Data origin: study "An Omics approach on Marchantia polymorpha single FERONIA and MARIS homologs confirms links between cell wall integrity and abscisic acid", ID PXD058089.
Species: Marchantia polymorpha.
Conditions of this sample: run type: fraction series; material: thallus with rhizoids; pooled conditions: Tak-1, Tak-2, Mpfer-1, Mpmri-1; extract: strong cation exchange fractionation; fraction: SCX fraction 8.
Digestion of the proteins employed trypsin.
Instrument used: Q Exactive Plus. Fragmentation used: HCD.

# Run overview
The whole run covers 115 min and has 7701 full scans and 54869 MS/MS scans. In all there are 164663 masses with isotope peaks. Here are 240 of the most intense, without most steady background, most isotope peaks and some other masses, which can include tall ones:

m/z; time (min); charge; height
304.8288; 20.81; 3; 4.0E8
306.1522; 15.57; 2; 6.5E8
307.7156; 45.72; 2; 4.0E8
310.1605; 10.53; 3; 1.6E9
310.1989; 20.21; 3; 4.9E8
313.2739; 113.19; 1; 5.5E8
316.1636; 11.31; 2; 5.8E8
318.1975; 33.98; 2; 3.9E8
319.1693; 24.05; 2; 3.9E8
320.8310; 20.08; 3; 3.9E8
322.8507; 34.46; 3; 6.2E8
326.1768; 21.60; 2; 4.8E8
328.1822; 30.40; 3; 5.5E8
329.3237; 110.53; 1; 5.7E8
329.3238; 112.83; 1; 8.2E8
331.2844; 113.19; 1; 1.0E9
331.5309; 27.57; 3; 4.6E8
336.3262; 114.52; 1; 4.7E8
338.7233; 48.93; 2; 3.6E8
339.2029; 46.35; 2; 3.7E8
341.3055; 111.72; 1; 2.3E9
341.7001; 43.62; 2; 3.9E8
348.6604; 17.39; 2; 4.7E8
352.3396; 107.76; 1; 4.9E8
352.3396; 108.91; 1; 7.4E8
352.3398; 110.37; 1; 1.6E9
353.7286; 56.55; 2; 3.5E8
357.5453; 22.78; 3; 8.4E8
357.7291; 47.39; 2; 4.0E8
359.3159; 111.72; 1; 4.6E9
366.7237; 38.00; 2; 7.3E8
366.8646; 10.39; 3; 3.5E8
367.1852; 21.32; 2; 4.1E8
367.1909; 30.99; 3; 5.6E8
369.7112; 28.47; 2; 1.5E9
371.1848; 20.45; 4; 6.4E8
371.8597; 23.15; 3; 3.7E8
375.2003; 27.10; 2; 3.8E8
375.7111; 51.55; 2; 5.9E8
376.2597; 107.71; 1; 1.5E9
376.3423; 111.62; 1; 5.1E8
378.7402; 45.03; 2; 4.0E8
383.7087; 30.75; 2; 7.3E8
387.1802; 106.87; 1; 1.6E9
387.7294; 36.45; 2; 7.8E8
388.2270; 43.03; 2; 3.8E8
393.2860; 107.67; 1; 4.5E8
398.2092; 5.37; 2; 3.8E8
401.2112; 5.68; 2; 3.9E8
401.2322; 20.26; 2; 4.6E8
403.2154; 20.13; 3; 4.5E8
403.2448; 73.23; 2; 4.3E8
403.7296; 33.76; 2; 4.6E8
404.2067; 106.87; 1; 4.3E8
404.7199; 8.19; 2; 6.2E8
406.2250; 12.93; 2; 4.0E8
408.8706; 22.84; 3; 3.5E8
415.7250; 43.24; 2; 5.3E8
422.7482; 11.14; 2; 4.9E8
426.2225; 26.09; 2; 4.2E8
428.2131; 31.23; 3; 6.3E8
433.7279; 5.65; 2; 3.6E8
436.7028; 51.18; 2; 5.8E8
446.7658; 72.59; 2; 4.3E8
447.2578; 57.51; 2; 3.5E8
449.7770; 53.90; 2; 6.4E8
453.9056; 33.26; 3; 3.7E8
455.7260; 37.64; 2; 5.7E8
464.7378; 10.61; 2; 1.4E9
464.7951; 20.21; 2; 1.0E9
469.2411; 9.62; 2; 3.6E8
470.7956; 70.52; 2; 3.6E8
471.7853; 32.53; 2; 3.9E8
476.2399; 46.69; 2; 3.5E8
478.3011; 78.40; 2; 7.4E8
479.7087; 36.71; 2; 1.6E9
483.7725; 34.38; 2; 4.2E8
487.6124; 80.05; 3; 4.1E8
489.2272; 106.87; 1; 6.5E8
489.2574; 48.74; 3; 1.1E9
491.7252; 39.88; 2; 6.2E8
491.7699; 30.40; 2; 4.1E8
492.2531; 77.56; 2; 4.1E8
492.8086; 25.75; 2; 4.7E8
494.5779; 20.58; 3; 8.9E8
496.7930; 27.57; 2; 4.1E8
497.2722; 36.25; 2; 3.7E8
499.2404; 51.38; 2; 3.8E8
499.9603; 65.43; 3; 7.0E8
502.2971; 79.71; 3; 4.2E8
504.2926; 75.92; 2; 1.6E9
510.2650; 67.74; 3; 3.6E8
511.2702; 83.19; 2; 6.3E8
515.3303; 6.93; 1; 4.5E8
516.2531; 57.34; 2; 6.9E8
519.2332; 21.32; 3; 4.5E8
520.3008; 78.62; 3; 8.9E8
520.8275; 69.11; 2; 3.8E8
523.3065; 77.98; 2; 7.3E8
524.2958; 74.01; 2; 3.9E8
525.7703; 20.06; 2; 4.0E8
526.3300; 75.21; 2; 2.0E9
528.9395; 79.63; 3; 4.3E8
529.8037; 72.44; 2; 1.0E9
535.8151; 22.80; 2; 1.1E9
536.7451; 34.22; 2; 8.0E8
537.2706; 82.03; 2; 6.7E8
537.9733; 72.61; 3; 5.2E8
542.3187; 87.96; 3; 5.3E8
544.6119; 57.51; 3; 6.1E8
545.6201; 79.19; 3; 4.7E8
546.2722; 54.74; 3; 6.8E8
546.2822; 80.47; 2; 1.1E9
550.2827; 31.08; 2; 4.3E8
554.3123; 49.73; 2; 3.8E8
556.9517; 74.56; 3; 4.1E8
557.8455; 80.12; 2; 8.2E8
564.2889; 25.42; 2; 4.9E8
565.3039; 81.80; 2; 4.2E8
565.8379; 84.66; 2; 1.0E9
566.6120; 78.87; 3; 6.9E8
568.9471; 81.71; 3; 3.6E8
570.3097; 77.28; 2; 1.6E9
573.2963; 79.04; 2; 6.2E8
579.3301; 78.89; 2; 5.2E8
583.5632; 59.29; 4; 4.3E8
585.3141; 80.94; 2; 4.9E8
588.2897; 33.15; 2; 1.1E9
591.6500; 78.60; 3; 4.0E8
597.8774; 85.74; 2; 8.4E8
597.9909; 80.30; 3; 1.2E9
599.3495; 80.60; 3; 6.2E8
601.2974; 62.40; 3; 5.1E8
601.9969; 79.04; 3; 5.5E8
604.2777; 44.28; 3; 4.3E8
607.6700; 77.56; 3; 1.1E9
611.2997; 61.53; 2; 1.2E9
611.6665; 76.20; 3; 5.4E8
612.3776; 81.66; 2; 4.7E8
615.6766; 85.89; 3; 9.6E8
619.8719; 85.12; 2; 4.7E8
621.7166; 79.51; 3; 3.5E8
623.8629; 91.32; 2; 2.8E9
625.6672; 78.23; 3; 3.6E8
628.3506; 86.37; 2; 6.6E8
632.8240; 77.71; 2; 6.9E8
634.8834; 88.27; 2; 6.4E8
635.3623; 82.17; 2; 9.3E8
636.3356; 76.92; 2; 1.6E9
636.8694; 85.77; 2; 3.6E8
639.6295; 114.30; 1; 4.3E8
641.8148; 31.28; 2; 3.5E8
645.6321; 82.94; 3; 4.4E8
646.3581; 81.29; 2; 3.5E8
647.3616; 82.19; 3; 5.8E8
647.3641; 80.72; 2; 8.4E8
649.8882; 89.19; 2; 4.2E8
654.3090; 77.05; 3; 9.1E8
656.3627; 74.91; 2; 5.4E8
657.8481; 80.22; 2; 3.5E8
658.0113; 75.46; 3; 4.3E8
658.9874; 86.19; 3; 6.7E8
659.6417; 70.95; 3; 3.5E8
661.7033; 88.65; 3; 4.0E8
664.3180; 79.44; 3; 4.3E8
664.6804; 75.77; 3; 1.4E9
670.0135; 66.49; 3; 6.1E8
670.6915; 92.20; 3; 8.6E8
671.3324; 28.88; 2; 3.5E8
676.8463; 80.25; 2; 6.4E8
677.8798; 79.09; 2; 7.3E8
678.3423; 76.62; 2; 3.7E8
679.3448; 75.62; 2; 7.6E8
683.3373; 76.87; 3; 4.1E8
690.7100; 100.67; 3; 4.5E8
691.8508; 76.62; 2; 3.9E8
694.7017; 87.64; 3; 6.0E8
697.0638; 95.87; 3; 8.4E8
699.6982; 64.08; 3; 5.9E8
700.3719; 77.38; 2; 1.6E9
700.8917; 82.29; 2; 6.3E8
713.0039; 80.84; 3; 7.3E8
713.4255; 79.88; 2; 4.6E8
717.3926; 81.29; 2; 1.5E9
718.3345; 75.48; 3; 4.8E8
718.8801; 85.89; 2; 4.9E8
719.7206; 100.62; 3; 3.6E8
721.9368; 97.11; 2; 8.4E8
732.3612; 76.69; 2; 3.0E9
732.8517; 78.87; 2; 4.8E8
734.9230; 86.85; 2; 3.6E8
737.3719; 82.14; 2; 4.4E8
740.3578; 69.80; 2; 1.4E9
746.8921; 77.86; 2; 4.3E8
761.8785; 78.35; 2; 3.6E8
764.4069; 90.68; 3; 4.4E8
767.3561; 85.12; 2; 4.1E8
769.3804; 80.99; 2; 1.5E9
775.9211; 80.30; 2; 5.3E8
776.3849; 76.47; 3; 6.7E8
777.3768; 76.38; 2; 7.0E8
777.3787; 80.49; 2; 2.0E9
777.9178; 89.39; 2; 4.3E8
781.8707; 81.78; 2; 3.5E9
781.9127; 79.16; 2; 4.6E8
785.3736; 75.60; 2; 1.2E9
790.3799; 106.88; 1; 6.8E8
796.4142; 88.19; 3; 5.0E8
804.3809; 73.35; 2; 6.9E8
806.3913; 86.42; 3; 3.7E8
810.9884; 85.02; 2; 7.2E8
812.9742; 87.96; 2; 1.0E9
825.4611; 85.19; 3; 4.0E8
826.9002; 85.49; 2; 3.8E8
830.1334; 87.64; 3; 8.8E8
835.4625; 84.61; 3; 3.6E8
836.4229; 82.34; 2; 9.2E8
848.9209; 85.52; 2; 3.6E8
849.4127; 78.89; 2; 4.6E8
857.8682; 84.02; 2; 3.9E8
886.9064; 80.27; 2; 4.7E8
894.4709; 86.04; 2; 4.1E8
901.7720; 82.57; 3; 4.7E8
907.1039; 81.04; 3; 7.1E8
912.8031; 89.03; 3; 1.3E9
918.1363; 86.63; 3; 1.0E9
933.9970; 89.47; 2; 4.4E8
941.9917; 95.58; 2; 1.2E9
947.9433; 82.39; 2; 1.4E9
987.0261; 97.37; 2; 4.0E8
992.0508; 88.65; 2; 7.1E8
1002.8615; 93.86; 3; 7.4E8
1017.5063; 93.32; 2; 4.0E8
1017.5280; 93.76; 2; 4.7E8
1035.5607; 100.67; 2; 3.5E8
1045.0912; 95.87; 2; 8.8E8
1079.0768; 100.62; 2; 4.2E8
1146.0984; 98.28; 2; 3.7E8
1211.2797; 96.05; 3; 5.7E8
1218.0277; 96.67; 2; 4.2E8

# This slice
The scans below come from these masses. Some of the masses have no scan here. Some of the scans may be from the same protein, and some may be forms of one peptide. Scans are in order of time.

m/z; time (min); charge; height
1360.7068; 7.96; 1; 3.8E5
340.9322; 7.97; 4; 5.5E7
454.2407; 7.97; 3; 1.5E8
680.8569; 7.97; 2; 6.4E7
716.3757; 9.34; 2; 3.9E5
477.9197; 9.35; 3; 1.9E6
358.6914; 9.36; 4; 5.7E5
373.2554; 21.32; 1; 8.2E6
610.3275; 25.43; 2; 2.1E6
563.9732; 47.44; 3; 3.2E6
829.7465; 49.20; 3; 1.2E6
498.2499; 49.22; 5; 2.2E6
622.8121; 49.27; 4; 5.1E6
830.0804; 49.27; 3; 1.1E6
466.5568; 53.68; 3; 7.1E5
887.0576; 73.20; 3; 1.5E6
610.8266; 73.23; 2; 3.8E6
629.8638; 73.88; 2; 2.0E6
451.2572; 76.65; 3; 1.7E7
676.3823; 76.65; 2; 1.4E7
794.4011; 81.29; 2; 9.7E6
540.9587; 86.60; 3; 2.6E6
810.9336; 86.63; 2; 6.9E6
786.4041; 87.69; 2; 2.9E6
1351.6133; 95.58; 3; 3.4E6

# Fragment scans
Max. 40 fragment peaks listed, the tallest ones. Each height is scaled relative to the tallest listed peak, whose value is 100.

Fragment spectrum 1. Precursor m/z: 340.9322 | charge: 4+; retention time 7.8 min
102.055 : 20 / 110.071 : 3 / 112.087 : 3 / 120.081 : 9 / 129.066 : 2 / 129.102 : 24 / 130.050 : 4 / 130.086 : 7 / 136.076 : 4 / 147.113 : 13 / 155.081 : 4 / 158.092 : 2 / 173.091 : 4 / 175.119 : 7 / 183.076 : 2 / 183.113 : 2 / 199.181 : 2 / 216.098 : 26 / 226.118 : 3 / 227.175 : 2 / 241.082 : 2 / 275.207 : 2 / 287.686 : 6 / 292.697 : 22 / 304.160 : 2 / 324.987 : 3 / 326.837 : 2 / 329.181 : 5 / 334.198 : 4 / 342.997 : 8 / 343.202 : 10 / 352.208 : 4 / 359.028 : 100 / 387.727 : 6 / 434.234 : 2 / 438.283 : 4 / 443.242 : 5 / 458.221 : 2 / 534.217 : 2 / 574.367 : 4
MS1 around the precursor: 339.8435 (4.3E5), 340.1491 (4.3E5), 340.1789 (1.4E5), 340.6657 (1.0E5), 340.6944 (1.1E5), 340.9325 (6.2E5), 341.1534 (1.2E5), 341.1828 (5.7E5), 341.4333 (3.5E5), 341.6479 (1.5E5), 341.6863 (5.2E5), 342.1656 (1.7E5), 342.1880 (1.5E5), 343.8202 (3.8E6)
Fragment ions: 147.113: y1 +K, 275.207: y2 +K, 574.367: y5 +GNK, 287.686: y5²⁺, 352.208: y6²⁺ +E, 387.727: y7²⁺ +A, 216.098: b2 +TN, 329.181: b3 +L, 458.221: b4 +E, 129.102: y1-H2O, 130.086: y1-NH3, 343.202: y6-H2O²⁺, 443.242: y8-H2O²⁺, 102.055: Imm-E
Putative peptide: TNLEEAEGNKKK
Reliability: confident
From: ATP synthase epsilon chain, chloroplastic (atpE, P06285)

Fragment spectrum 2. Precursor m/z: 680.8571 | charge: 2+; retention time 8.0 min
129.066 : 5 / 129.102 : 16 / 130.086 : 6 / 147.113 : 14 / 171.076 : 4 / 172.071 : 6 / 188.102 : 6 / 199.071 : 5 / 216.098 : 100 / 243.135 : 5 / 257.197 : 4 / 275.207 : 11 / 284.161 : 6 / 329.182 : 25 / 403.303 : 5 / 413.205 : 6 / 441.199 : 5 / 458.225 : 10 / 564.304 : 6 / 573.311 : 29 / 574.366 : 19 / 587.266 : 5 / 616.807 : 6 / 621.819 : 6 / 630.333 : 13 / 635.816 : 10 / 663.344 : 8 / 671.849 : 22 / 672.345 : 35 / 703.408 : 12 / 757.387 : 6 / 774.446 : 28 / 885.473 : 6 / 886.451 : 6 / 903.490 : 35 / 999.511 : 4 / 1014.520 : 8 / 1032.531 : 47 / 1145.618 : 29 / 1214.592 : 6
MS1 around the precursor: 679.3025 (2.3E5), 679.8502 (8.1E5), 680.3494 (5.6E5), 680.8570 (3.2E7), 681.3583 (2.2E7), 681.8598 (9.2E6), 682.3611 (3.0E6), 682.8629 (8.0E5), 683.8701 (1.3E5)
Same neutral mass as scan 1, at another charge and at about the same time. Shared peaks include scan 1's b2, b3, b4, y1, y2 and y5.
Fragment ions: 147.113: y1 +K, 275.207: y2 +K, 403.303: y3 +K, 574.366: y5 +GN, 703.408: y6 +E, 774.446: y7 +A, 903.490: y8 +E, 1032.531: y9 +E, 1145.618: y10 +L, 573.311: y10²⁺, 630.333: y11²⁺ +N, 216.098: b2 +TN, 329.182: b3 +L, 458.225: b4 +E, 587.266: b5 +E, 1214.592: b11, 129.102: y1-H2O, 130.086: y1-NH3, 257.197: y2-H2O, 885.473: y8-H2O, 1014.520: y9-H2O, 564.304: y10-H2O²⁺, 621.819: y11-NH3²⁺, 199.071: b2-NH3, 441.199: b4-NH3, 188.102: a2, 671.849: p-H2O²⁺, 672.345: p-NH3²⁺, 172.071: GN internal, 243.135: LE internal
Putative peptide: TNLEEAEGNKKK
Reliability: confident
From: ATP synthase epsilon chain, chloroplastic (atpE, P06285)

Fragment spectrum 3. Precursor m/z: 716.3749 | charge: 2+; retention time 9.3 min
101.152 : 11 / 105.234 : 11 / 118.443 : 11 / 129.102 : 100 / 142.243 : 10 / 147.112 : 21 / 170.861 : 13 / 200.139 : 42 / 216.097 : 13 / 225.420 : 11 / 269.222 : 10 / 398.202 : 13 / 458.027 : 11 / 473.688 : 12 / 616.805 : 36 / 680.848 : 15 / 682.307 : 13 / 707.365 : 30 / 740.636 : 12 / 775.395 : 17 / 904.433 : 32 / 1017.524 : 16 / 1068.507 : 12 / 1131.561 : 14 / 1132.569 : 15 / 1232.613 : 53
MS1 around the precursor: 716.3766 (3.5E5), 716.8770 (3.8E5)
Fragment ions: 147.112: y1 +K, 775.395: y7, 904.433: y8 +E, 1017.524: y9 +L, 1131.561: y10 +N, 1232.613: y11 +T, 616.805: y11²⁺, 680.848: y12²⁺ +K, 200.139: b2 +AK, 129.102: y1-H2O, 398.202: b4-NH3, 707.365: p-H2O²⁺, 216.097: TN internal, 1132.569: y10 13C
Putative peptide: AKTNLEEAEGNKK
Reliability: confident
From: ATP synthase epsilon chain, chloroplastic (atpE, P06285)

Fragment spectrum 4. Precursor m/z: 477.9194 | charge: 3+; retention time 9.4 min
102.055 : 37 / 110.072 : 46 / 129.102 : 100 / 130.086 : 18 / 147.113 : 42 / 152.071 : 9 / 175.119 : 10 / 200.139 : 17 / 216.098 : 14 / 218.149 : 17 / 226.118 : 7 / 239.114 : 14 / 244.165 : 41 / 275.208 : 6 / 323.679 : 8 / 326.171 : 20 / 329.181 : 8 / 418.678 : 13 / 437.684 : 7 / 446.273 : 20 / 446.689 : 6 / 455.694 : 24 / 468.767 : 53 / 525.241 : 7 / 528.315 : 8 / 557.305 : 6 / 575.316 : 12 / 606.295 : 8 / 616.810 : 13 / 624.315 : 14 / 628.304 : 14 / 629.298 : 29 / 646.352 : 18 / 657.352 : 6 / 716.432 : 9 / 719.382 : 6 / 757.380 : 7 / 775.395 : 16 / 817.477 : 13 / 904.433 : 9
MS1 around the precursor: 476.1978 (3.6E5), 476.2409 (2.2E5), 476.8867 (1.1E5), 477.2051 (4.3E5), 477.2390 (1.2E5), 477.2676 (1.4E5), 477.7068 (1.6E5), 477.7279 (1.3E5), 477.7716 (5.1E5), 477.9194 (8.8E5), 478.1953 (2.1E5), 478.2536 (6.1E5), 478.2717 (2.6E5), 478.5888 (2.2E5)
Same neutral mass as scan 3, in a different charge state and at about the same time. Shared peaks include that scan's b2, y1, y7, y8 and y11²⁺.
Fragment ions: 147.113: y1 +K, 275.208: y2 +K, 446.273: y4 +GN, 575.316: y5 +E, 646.352: y6 +A, 323.679: y6²⁺, 775.395: y7 +E, 904.433: y8 +E, 616.810: y11²⁺ +TNL, 200.139: b2 +AK, 528.315: b5 +TNL, 657.352: b6 +E, 329.181: b6²⁺, 129.102: y1-H2O, 130.086: y1-NH3, 557.305: y5-H2O, 757.380: y7-H2O, 102.055: Imm-E
Putative peptide: AKTNLEEAEGNKK
Reliability: confident
From: ATP synthase epsilon chain, chloroplastic (atpE, P06285)

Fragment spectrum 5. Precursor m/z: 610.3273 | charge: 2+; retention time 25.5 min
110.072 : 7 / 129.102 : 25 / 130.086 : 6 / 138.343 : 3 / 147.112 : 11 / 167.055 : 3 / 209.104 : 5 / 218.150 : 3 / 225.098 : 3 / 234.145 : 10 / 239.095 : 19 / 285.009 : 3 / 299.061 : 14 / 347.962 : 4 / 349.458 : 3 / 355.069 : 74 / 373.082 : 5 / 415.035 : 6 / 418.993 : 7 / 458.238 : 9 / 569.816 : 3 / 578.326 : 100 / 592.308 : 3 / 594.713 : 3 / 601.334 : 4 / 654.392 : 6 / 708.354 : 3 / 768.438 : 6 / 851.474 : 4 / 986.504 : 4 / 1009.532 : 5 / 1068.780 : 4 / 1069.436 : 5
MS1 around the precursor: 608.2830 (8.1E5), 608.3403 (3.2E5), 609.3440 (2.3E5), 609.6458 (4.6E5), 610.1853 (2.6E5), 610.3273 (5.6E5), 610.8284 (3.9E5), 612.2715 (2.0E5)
Fragment ions: 147.112: y1 +K, 234.145: y2 +S, 654.392: b6, 768.438: b7 +N, 458.238: b8²⁺ +M[Oxidation], 986.504: b9 +A, 129.102: y1-H2O, 130.086: y1-NH3, 851.474: b8-CH4SO, 578.326: p-CH4SO²⁺
Putative peptide: ARLEAINM[Oxidation]ASK
Reliability: probable
From: ATP synthase epsilon chain, chloroplastic (atpE, P06285)

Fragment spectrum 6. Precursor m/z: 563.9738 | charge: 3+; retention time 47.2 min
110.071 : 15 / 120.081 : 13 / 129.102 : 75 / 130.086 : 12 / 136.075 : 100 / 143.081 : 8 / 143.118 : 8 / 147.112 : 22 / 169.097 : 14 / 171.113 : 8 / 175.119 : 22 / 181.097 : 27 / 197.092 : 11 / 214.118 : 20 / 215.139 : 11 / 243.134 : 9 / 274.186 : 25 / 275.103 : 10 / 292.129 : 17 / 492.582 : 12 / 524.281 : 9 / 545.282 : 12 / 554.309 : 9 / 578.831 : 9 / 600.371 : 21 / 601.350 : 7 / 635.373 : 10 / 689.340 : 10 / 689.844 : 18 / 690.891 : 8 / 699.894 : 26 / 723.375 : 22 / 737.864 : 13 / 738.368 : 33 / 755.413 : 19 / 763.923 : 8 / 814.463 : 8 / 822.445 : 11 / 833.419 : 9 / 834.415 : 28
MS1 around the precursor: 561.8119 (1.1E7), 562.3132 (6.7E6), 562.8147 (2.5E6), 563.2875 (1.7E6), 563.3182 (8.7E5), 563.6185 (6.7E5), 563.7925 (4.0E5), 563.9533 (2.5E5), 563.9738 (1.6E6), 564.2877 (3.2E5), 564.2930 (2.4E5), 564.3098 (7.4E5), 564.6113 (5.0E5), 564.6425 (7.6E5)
Fragment ions: 147.112: y1 +K, 600.371: y5, 814.463: y7 +DV, 578.831: y10²⁺ +VDK, 635.373: y11²⁺ +L, 699.894: y12²⁺ +E, 763.923: y13²⁺ +Q, 292.129: b2 +YQ, 129.102: y1-H2O, 130.086: y1-NH3, 690.891: y12-H2O²⁺, 755.413: y13-NH3²⁺, 275.103: b2-NH3, 136.075: Imm-Y
Putative peptide: YQELVDKDVPKVEK
Reliability: confident
From: Pirin-like protein (Mp_5g19670, A0AAF6BK55)

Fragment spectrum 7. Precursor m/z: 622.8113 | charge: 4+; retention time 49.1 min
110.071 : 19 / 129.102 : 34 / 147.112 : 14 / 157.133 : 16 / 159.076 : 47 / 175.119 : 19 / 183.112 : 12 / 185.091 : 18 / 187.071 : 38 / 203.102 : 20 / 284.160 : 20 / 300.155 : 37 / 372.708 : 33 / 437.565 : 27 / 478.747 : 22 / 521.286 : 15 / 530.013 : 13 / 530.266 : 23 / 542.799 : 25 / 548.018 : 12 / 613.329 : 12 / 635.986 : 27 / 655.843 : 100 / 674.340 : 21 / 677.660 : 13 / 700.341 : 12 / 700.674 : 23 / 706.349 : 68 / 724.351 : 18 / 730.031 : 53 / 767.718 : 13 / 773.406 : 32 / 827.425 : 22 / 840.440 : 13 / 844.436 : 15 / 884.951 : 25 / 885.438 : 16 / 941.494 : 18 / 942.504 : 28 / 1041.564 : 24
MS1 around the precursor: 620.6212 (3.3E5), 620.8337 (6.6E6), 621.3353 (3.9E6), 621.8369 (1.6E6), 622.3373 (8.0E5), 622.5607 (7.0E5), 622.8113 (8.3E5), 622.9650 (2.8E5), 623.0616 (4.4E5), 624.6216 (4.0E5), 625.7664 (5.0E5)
Fragment ions: 175.119: y1 +R, 372.708: y6²⁺, 478.747: y8²⁺ +PD, 542.799: y9²⁺ +K, 655.843: y11²⁺ +PE, 437.565: y11³⁺, 827.425: y14²⁺ +TLE, 884.951: y15²⁺ +D, 635.986: y16³⁺ +H, 706.349: y18³⁺ +PN, 730.031: y19³⁺ +A, 767.718: y20³⁺ +I, 187.071: b2 +DA, 300.155: b3 +I, 700.674: b19³⁺, 159.076: a2, 110.071: Imm-H
Putative peptide: DAIAPNHDTLEPEKPDLENGRR as its M+1 isotope
Reliability: confident
From: non-specific serine/threonine protein kinase (AXG93_723s1140, A0A176VD17)

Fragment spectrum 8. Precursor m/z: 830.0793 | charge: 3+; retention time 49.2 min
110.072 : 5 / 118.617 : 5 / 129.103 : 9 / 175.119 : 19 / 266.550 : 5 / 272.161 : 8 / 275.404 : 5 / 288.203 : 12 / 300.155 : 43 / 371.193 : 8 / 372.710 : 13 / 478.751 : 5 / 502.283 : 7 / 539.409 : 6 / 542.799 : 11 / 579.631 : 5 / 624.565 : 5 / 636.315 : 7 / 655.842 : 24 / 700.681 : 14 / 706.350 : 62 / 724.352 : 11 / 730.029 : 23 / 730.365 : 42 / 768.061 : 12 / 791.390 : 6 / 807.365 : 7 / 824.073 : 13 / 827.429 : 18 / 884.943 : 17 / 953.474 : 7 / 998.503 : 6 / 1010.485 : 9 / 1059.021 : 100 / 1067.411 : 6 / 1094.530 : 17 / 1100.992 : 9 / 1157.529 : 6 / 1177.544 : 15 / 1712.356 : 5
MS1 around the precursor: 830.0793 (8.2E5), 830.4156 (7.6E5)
Fragment ions: 175.119: y1 +R, 502.283: y4 +NGR, 372.710: y6²⁺ +LE, 478.751: y8²⁺ +PD, 542.799: y9²⁺ +K, 655.842: y11²⁺ +PE, 827.429: y14²⁺ +TLE, 884.943: y15²⁺ +D, 953.474: y16²⁺ +H, 1010.485: y17²⁺ +N, 1059.021: y18²⁺ +P, 1094.530: y19²⁺ +A, 730.029: y19³⁺, 300.155: b3 +DAI, 371.193: b4 +A, 1177.544: b11, 272.161: a3, 824.073: p-NH3³⁺, 110.072: Imm-H, 730.365: y19³⁺ 13C
Putative peptide: DAIAPNHDTLEPEKPDLENGRR as its M+1 isotope
Reliability: confident
From: non-specific serine/threonine protein kinase (AXG93_723s1140, A0A176VD17)

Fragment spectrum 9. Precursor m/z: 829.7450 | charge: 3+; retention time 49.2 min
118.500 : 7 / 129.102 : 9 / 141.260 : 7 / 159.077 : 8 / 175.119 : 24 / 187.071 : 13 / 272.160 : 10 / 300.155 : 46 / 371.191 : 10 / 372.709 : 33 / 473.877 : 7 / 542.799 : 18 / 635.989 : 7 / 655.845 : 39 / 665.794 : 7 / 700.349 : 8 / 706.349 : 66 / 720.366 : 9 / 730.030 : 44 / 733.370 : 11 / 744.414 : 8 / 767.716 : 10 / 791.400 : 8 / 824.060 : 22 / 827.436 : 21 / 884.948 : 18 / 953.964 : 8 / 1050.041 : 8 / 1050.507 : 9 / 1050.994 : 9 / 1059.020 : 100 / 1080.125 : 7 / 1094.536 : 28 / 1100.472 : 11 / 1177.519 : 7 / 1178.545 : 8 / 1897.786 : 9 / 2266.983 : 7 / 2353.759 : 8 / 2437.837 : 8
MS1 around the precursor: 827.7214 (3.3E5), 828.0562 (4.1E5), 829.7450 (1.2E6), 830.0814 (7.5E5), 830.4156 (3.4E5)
Fragment ions: 175.119: y1 +R, 744.414: y6, 372.709: y6²⁺, 542.799: y9²⁺ +KPD, 655.845: y11²⁺ +PE, 720.366: y12²⁺ +E, 827.436: y14²⁺ +TL, 884.948: y15²⁺ +D, 1059.020: y18²⁺ +PNH, 1094.536: y19²⁺ +A, 730.030: y19³⁺, 791.400: y21³⁺ +AI, 187.071: b2 +DA, 300.155: b3 +I, 371.191: b4 +A, 1050.507: b19²⁺, 159.077: a2, 272.160: a3, 824.060: p-NH3³⁺
Putative peptide: DAIAPNHDTLEPEKPDLENGRR
Reliability: confident
From: non-specific serine/threonine protein kinase (AXG93_723s1140, A0A176VD17)

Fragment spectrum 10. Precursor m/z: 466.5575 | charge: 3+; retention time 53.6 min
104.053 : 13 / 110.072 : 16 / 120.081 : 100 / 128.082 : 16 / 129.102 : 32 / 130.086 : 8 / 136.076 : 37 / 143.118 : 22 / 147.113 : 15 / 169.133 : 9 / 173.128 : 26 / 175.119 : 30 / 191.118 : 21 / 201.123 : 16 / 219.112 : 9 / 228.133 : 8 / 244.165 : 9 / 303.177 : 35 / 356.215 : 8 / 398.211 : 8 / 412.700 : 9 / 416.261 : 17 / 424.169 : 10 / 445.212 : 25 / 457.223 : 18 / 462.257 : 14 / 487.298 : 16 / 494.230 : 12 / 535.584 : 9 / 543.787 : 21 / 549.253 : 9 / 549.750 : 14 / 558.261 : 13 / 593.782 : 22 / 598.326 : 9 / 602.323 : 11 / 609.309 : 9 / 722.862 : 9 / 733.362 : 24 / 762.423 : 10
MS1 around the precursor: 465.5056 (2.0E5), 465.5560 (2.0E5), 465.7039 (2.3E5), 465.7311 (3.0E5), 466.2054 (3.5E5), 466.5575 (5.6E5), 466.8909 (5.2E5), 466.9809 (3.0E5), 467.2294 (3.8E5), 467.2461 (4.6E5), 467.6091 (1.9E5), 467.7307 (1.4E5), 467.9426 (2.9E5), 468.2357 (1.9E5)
Fragment ions: no assignments
Putative peptide: unassigned

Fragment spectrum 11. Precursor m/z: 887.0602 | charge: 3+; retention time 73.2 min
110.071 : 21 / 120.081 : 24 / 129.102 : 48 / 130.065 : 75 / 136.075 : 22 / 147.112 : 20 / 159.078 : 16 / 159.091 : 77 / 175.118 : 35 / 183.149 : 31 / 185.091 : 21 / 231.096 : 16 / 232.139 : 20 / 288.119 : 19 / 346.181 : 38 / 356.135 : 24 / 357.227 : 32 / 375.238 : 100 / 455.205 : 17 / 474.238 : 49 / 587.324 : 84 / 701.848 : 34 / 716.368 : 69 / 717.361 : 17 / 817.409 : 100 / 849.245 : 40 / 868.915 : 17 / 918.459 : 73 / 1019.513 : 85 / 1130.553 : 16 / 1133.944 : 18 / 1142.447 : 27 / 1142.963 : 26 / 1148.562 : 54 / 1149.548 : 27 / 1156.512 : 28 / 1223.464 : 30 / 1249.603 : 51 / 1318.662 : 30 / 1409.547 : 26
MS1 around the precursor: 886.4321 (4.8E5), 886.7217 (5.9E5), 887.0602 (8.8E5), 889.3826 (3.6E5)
Fragment ions: 175.118: y1 +R, 232.139: y2 +G, 346.181: y3 +N, 474.238: y4 +Q, 587.324: y5 +L, 716.368: y6 +E, 817.409: y7 +T, 918.459: y8 +T, 1019.513: y9 +T, 1148.562: y10 +E, 1249.603: y11 +T, 1142.447: y20²⁺, 375.238: b3 +KFV, 1223.464: b11, 1409.547: b12 +W, 1130.553: y10-H2O, 1133.944: y20-NH3²⁺, 357.227: b3-H2O, 231.096: TE internal, 120.081: Imm-F, 159.091: Imm-W
Putative peptide: KFVPC[Carbamidomethyl]GDGSC[Carbamidomethyl]DWTETTTELQNGR as its M+1 isotope
Reliability: confident
From: Glyoxal oxidase N-terminal domain-containing protein (AXG93_4284s1140, A0A176VRN4)

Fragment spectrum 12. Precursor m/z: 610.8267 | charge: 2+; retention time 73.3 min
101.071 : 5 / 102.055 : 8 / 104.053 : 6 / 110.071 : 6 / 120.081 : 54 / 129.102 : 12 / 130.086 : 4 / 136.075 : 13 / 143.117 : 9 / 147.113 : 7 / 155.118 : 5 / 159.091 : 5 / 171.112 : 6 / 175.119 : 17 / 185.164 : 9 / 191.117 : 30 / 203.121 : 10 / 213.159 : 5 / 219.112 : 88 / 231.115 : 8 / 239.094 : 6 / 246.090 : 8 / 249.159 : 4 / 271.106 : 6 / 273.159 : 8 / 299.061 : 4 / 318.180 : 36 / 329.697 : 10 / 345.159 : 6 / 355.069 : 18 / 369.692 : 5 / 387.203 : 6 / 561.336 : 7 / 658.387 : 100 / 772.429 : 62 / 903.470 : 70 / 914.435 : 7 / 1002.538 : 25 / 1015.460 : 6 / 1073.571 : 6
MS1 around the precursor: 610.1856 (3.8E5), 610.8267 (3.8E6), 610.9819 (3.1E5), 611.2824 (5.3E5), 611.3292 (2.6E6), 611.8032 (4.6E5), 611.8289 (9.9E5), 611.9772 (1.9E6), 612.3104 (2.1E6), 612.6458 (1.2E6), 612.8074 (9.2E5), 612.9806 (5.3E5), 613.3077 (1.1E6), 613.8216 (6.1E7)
Fragment ions: 175.119: y1 +R, 561.336: y5, 658.387: y6 +P, 329.697: y6²⁺, 772.429: y7 +N, 903.470: y8 +M, 1002.538: y9 +V, 1073.571: y10 +A, 219.112: b2 +FA, 318.180: b3 +V, 191.117: a2, 143.117: AV-CO internal, 171.112: AV internal, 203.121: VM-CO internal, 231.115: VM internal, 246.090: MN internal, 345.159: VMN internal, 104.053: Imm-M, 120.081: Imm-F
Putative peptide: FAVMNPTTIAR
Reliability: confident
From: Glyoxal oxidase N-terminal domain-containing protein (AXG93_4284s1140, A0A176VRN4)

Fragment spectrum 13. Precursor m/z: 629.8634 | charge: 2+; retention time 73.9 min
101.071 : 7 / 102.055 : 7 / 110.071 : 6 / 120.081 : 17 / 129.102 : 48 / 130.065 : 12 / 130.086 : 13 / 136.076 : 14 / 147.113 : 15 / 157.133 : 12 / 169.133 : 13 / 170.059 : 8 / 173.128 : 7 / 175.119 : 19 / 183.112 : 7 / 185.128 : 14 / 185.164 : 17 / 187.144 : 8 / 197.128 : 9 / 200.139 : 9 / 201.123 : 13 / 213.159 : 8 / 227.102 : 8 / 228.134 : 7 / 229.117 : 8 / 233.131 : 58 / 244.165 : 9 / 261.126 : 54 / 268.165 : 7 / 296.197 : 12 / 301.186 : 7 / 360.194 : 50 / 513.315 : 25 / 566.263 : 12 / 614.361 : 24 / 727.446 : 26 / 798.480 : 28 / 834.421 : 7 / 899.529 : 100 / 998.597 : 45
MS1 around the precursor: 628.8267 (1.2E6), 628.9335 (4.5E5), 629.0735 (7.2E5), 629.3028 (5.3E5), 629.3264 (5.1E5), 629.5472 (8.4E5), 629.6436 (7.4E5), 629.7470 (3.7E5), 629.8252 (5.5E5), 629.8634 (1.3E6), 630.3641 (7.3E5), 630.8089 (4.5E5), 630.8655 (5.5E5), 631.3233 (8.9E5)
Fragment ions: 175.119: y1 +R, 513.315: y4 +PLQ, 614.361: y5 +T, 727.446: y6 +L, 798.480: y7 +A, 899.529: y8 +T, 998.597: y9 +V, 261.126: b2 +M[Oxidation]L, 360.194: b3 +V, 197.128: b2-CH4SO, 296.197: b3-CH4SO, 233.131: a2, 157.133: AL-CO internal, 173.128: VT-CO internal, 183.112: VT-H2O internal, 185.128: AL internal, 185.164: LV-CO internal, 201.123: VT internal, 213.159: LV internal, 101.071: Imm-Q
Putative peptide: M[Oxidation]LVTALTPLQR
Reliability: confident
From: non-specific serine/threonine protein kinase (AXG93_723s1140, A0A176VD17)

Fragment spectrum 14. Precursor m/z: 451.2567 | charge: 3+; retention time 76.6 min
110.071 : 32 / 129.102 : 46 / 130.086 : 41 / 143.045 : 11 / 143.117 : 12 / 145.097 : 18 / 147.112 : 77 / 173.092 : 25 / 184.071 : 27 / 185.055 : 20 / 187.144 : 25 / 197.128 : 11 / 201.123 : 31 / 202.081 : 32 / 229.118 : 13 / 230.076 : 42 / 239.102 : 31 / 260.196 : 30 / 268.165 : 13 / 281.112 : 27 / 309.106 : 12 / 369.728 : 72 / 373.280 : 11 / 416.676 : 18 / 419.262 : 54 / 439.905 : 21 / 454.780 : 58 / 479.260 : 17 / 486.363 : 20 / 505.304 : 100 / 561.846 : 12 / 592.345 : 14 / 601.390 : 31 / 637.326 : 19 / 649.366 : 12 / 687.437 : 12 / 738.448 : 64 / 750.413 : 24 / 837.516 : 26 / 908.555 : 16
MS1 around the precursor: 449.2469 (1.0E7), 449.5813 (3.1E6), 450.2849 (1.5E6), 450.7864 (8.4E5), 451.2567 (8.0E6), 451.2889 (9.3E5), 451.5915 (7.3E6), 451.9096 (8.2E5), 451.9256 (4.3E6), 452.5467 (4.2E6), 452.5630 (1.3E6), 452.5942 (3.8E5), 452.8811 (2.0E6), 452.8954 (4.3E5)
Fragment ions: 147.112: y1 +K, 260.196: y2 +L, 373.280: y3 +L, 187.144: y3²⁺, 486.363: y4 +I, 601.390: y5 +D, 738.448: y6 +H, 369.728: y6²⁺, 837.516: y7 +V, 419.262: y7²⁺, 908.555: y8 +A, 454.780: y8²⁺, 505.304: y9²⁺ +T, 561.846: y10²⁺ +L, 230.076: b2 +ND, 129.102: y1-H2O, 130.086: y1-NH3, 202.081: a2, 145.097: TA-CO internal, 173.092: TA internal, 201.123: DL-CO internal, 229.118: DL internal, 479.260: HDIL internal, 110.071: Imm-H
Putative peptide: NDLTAVHDILLK
Reliability: confident
From: non-specific serine/threonine protein kinase (AXG93_723s1140, A0A176VD17)

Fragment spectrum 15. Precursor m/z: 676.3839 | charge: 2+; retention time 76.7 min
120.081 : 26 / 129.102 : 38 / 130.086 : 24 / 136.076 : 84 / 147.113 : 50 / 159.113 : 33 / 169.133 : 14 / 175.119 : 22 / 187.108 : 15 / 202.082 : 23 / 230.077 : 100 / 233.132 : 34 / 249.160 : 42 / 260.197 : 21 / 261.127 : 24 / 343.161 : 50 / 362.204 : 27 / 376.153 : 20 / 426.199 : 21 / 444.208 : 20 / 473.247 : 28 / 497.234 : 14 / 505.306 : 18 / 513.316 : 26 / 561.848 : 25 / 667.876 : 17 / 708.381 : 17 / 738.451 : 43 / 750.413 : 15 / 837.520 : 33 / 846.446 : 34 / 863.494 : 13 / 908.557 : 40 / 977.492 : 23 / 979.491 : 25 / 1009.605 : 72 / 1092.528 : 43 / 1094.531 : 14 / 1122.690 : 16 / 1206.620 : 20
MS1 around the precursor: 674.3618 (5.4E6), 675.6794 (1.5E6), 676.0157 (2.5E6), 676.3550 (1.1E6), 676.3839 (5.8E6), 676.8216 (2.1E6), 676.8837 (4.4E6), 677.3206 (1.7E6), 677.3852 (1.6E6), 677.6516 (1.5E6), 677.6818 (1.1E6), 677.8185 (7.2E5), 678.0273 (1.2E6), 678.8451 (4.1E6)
Same neutral mass as scan 14, in a different charge state and at about the same time. Shared peaks include scan 14's b2, y1, y2, y6, y7, y8, y9²⁺ and y10²⁺.
Fragment ions: 147.113: y1 +K, 260.197: y2 +L, 738.451: y6, 837.520: y7 +V, 908.557: y8 +A, 1009.605: y9 +T, 505.306: y9²⁺, 1122.690: y10 +L, 561.848: y10²⁺, 230.077: b2 +ND, 343.161: b3 +L, 444.208: b4 +T, 979.491: b9, 129.102: y1-H2O, 130.086: y1-NH3, 426.199: b4-H2O, 497.234: b5-H2O, 202.082: a2, 667.876: p-NH3²⁺
Putative peptide: NDLTAVHDILLK
Reliability: confident
From: non-specific serine/threonine protein kinase (AXG93_723s1140, A0A176VD17)

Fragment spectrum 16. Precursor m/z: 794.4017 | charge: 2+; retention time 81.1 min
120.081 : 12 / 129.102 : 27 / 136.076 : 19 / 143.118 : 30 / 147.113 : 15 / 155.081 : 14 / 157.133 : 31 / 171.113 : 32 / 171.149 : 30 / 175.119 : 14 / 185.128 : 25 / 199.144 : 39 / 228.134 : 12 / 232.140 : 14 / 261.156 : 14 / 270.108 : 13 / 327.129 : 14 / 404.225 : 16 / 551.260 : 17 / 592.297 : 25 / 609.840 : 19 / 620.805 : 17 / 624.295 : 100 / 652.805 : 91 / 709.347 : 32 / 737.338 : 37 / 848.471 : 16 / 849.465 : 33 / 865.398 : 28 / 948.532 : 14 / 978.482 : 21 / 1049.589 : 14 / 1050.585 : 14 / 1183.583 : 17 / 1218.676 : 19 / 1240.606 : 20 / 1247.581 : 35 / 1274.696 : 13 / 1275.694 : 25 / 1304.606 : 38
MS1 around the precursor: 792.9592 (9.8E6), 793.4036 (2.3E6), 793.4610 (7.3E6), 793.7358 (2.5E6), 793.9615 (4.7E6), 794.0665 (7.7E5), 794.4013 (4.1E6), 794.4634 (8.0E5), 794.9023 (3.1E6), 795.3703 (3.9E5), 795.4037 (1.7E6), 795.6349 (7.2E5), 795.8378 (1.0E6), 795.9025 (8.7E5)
Fragment ions: 175.119: y1 +R, 232.140: y2 +G, 404.225: y4 +TA, 551.260: y5 +M[Oxidation], 737.338: y6 +W, 865.398: y7 +Q, 978.482: y8 +L, 1247.581: y11 +PGD, 624.295: y11²⁺, 1304.606: y12 +G, 652.805: y12²⁺, 709.347: y13²⁺ +I, 171.113: b2 +GI, 1183.583: y11-CH4SO, 592.297: y11-CH4SO²⁺, 1240.606: y12-CH4SO, 620.805: y12-CH4SO²⁺, 143.118: a2, 155.081: GP internal, 270.108: PGD internal, 327.129: GPGD internal
Putative peptide: GIIGPGDLQWM[Oxidation]TAGR
Reliability: confident
From: Pirin-like protein (Mp_5g19670, A0AAF6BK55)

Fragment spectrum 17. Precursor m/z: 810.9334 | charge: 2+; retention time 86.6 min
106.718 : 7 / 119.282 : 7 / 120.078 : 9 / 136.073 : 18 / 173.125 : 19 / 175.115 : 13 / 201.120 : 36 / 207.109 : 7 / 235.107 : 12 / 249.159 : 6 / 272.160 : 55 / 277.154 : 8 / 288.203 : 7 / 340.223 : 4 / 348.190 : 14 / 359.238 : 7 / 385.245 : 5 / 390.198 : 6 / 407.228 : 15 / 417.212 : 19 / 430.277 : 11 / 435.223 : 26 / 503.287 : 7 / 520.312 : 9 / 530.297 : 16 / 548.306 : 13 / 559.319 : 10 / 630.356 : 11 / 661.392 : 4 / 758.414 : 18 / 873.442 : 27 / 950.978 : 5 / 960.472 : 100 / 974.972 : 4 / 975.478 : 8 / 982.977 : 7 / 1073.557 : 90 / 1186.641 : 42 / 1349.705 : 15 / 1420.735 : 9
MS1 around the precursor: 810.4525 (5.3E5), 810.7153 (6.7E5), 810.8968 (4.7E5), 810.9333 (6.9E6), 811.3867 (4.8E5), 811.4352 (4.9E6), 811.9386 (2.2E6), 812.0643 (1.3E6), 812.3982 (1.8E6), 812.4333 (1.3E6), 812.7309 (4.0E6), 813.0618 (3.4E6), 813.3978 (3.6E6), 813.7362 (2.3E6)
Fragment ions: 288.203: y2 +LR, 359.238: y3 +A, 430.277: y4 +A, 559.319: y5 +E, 630.356: y6 +A, 758.414: y7 +Q, 873.442: y8 +D, 960.472: y9 +S, 1073.557: y10 +L, 1186.641: y11 +L, 1349.705: y12 +Y, 1420.735: y13 +A, 272.160: b3 +SLA, 435.223: b4 +Y, 548.306: b5 +L, 661.392: b6 +L, 417.212: b4-H2O, 530.297: b5-H2O, 407.228: a4, 520.312: a5, 235.107: AY internal, 249.159: YL-CO internal, 277.154: YL internal, 348.190: LAY internal, 136.073: Imm-Y
Putative peptide: SLAYLLSDQAEAALR
Reliability: confident
From: non-specific serine/threonine protein kinase (AXG93_723s1140, A0A176VD17)

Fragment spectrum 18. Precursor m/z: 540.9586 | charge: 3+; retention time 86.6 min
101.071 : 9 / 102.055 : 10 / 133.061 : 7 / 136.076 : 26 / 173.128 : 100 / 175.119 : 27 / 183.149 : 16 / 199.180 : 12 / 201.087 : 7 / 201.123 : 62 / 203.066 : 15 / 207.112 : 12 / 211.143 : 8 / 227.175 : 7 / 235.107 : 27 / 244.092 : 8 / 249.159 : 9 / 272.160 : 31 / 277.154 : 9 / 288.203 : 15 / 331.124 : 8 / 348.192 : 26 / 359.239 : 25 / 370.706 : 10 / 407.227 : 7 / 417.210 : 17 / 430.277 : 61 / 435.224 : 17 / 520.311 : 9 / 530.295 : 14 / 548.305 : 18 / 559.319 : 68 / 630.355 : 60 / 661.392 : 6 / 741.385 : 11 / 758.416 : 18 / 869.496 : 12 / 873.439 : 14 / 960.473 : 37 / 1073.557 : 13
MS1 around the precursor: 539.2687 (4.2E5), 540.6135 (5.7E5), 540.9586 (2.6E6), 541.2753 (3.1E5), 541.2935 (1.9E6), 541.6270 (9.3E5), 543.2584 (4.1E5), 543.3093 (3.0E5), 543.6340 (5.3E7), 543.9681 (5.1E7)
Same neutral mass as scan 17, at another charge and at about the same time. Recurring here: scan 17's y3, y4, y5, y6, y7, y8, y9 and y10.
Fragment ions: 175.119: y1 +R, 288.203: y2 +L, 359.239: y3 +A, 430.277: y4 +A, 559.319: y5 +E, 630.355: y6 +A, 758.416: y7 +Q, 873.439: y8 +D, 960.473: y9 +S, 1073.557: y10 +L, 201.123: b2 +SL, 272.160: b3 +A, 435.224: b4 +Y, 548.305: b5 +L, 661.392: b6 +L, 741.385: y7-NH3, 370.706: y7-H2O²⁺, 417.210: b4-H2O, 530.295: b5-H2O, 173.128: a2, 407.227: a4, 520.311: a5, 199.180: LL-CO internal, 201.087: AE internal, 203.066: SD internal, 207.112: AY-CO internal, 227.175: LL internal, 235.107: AY internal, 244.092: DQ internal, 249.159: YL-CO internal, 277.154: YL internal, 331.124: SDQ internal, 348.192: LAY internal, 101.071: Imm-Q, 102.055: Imm-E, 136.076: Imm-Y
Putative peptide: SLAYLLSDQAEAALR
Reliability: confident
From: non-specific serine/threonine protein kinase (AXG93_723s1140, A0A176VD17)

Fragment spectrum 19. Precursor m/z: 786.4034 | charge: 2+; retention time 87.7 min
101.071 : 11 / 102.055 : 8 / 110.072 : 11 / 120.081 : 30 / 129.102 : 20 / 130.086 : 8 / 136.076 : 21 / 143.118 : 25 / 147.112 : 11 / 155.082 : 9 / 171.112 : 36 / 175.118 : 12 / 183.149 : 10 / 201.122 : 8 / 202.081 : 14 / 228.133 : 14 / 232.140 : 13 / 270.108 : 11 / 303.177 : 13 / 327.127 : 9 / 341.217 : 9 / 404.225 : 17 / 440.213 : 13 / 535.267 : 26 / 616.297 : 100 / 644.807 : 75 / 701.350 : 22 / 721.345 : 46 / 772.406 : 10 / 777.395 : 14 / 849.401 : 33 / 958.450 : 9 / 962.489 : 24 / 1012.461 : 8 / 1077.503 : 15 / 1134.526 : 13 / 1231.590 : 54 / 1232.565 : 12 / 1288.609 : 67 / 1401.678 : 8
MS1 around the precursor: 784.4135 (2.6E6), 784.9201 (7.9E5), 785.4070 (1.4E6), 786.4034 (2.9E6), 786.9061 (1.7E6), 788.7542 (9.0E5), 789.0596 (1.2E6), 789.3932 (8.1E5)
Against scan 16, this peptide measures about 16.00 Da lighter. Recurring here: that scan's b2, y1, y2 and y4. Moved by the same mass: scan 16's y5 to 535.267, y6 to 721.345, y7 to 849.401, y8 to 962.489, y11 to 1231.590.
Fragment ions: 175.118: y1 +R, 232.140: y2 +G, 303.177: y3 +A, 404.225: y4 +T, 535.267: y5 +M, 721.345: y6 +W, 849.401: y7 +Q, 962.489: y8 +L, 1077.503: y9 +D, 1134.526: y10 +G, 1231.590: y11 +P, 616.297: y11²⁺, 1288.609: y12 +G, 644.807: y12²⁺, 701.350: y13²⁺ +I, 171.112: b2 +GI, 341.217: b4 +IG, 143.118: a2, 777.395: p-H2O²⁺, 155.082: GP internal, 270.108: PGD internal, 327.127: GPGD internal, 101.071: Imm-Q
Putative peptide: GIIGPGDLQWMTAGR
Reliability: confident
From: Pirin-like protein (Mp_5g19670, A0AAF6BK55)

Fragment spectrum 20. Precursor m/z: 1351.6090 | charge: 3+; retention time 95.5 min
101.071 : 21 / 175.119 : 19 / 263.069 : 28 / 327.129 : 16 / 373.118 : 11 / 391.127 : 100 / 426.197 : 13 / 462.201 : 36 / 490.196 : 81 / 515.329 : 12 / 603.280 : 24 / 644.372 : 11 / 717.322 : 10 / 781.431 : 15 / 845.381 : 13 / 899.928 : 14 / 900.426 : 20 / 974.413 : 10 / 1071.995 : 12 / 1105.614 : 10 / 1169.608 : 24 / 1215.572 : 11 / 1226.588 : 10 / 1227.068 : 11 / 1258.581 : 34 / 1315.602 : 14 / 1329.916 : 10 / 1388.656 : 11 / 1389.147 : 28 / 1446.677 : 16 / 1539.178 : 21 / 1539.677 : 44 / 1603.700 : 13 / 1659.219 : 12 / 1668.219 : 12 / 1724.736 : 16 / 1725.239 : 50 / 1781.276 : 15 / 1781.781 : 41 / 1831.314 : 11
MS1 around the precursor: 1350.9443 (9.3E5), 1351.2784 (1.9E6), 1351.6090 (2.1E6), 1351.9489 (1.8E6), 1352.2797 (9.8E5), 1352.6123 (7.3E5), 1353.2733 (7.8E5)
Fragment ions: no assignments
Putative peptide: not identified

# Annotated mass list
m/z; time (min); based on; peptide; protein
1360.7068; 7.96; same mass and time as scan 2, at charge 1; TNLEEAEGNKKK; atpE
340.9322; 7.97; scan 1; TNLEEAEGNKKK; atpE
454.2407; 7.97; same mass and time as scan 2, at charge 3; TNLEEAEGNKKK; atpE
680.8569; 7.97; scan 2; TNLEEAEGNKKK; atpE
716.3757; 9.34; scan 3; AKTNLEEAEGNKK; atpE
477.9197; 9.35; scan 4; AKTNLEEAEGNKK; atpE
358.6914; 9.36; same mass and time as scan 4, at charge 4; AKTNLEEAEGNKK; atpE
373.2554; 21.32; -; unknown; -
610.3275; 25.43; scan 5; ARLEAINM[Oxidation]ASK; atpE
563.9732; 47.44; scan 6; YQELVDKDVPKVEK; Pirin-like protein (A0AAF6BK55)
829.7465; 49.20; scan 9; DAIAPNHDTLEPEKPDLENGRR; non-specific serine/threonine protein kinase (A0A176VD17)
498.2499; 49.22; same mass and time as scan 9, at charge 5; DAIAPNHDTLEPEKPDLENGRR; non-specific serine/threonine protein kinase (A0A176VD17)
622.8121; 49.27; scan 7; DAIAPNHDTLEPEKPDLENGRR as its M+1 isotope; non-specific serine/threonine protein kinase (A0A176VD17)
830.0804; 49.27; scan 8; DAIAPNHDTLEPEKPDLENGRR as its M+1 isotope; non-specific serine/threonine protein kinase (A0A176VD17)
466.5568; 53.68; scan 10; unknown; -
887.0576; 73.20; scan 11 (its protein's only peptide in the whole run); KFVPC[Carbamidomethyl]GDGSC[Carbamidomethyl]DWTETTTELQNGR as its M+1 isotope; Glyoxal oxidase N-terminal domain-containing protein (A0A176VRN4) (rests on one peptide)
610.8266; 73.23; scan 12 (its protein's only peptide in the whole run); FAVMNPTTIAR; Glyoxal oxidase N-terminal domain-containing protein (A0A176VRN4) (rests on one peptide)
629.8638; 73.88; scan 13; M[Oxidation]LVTALTPLQR; non-specific serine/threonine protein kinase (A0A176VD17)
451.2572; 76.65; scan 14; NDLTAVHDILLK; non-specific serine/threonine protein kinase (A0A176VD17)
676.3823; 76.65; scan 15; NDLTAVHDILLK; non-specific serine/threonine protein kinase (A0A176VD17)
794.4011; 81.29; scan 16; GIIGPGDLQWM[Oxidation]TAGR; Pirin-like protein (A0AAF6BK55)
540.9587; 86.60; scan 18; SLAYLLSDQAEAALR; non-specific serine/threonine protein kinase (A0A176VD17)
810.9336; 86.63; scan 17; SLAYLLSDQAEAALR; non-specific serine/threonine protein kinase (A0A176VD17)
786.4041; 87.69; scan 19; GIIGPGDLQWMTAGR; Pirin-like protein (A0AAF6BK55)
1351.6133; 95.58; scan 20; unknown; -

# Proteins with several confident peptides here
- Scans 1, 2, 3, 4 and 5: 3 peptides of ATP synthase epsilon chain, chloroplastic (atpE, P06285). These scans cover residues 98-111 and 124-134 of its 135 residues.
- Scans 6, 16 and 19: 2 peptides of Pirin-like protein (Mp_5g19670, A0AAF6BK55). These scans cover residues 168-182 and 216-229 of its 375 residues.
- Scans 7, 8, 9, 13, 14, 15, 17 and 18: 4 peptides of non-specific serine/threonine protein kinase (AXG93_723s1140, A0A176VD17). These scans cover residues 10-31, 304-314, 347-358 and 425-439 of its 490 residues.
- Scans 11 and 12: 2 peptides of Glyoxal oxidase N-terminal domain-containing protein (AXG93_4284s1140, A0A176VRN4). These scans cover residues 147-169 and 378-388 of its 555 residues.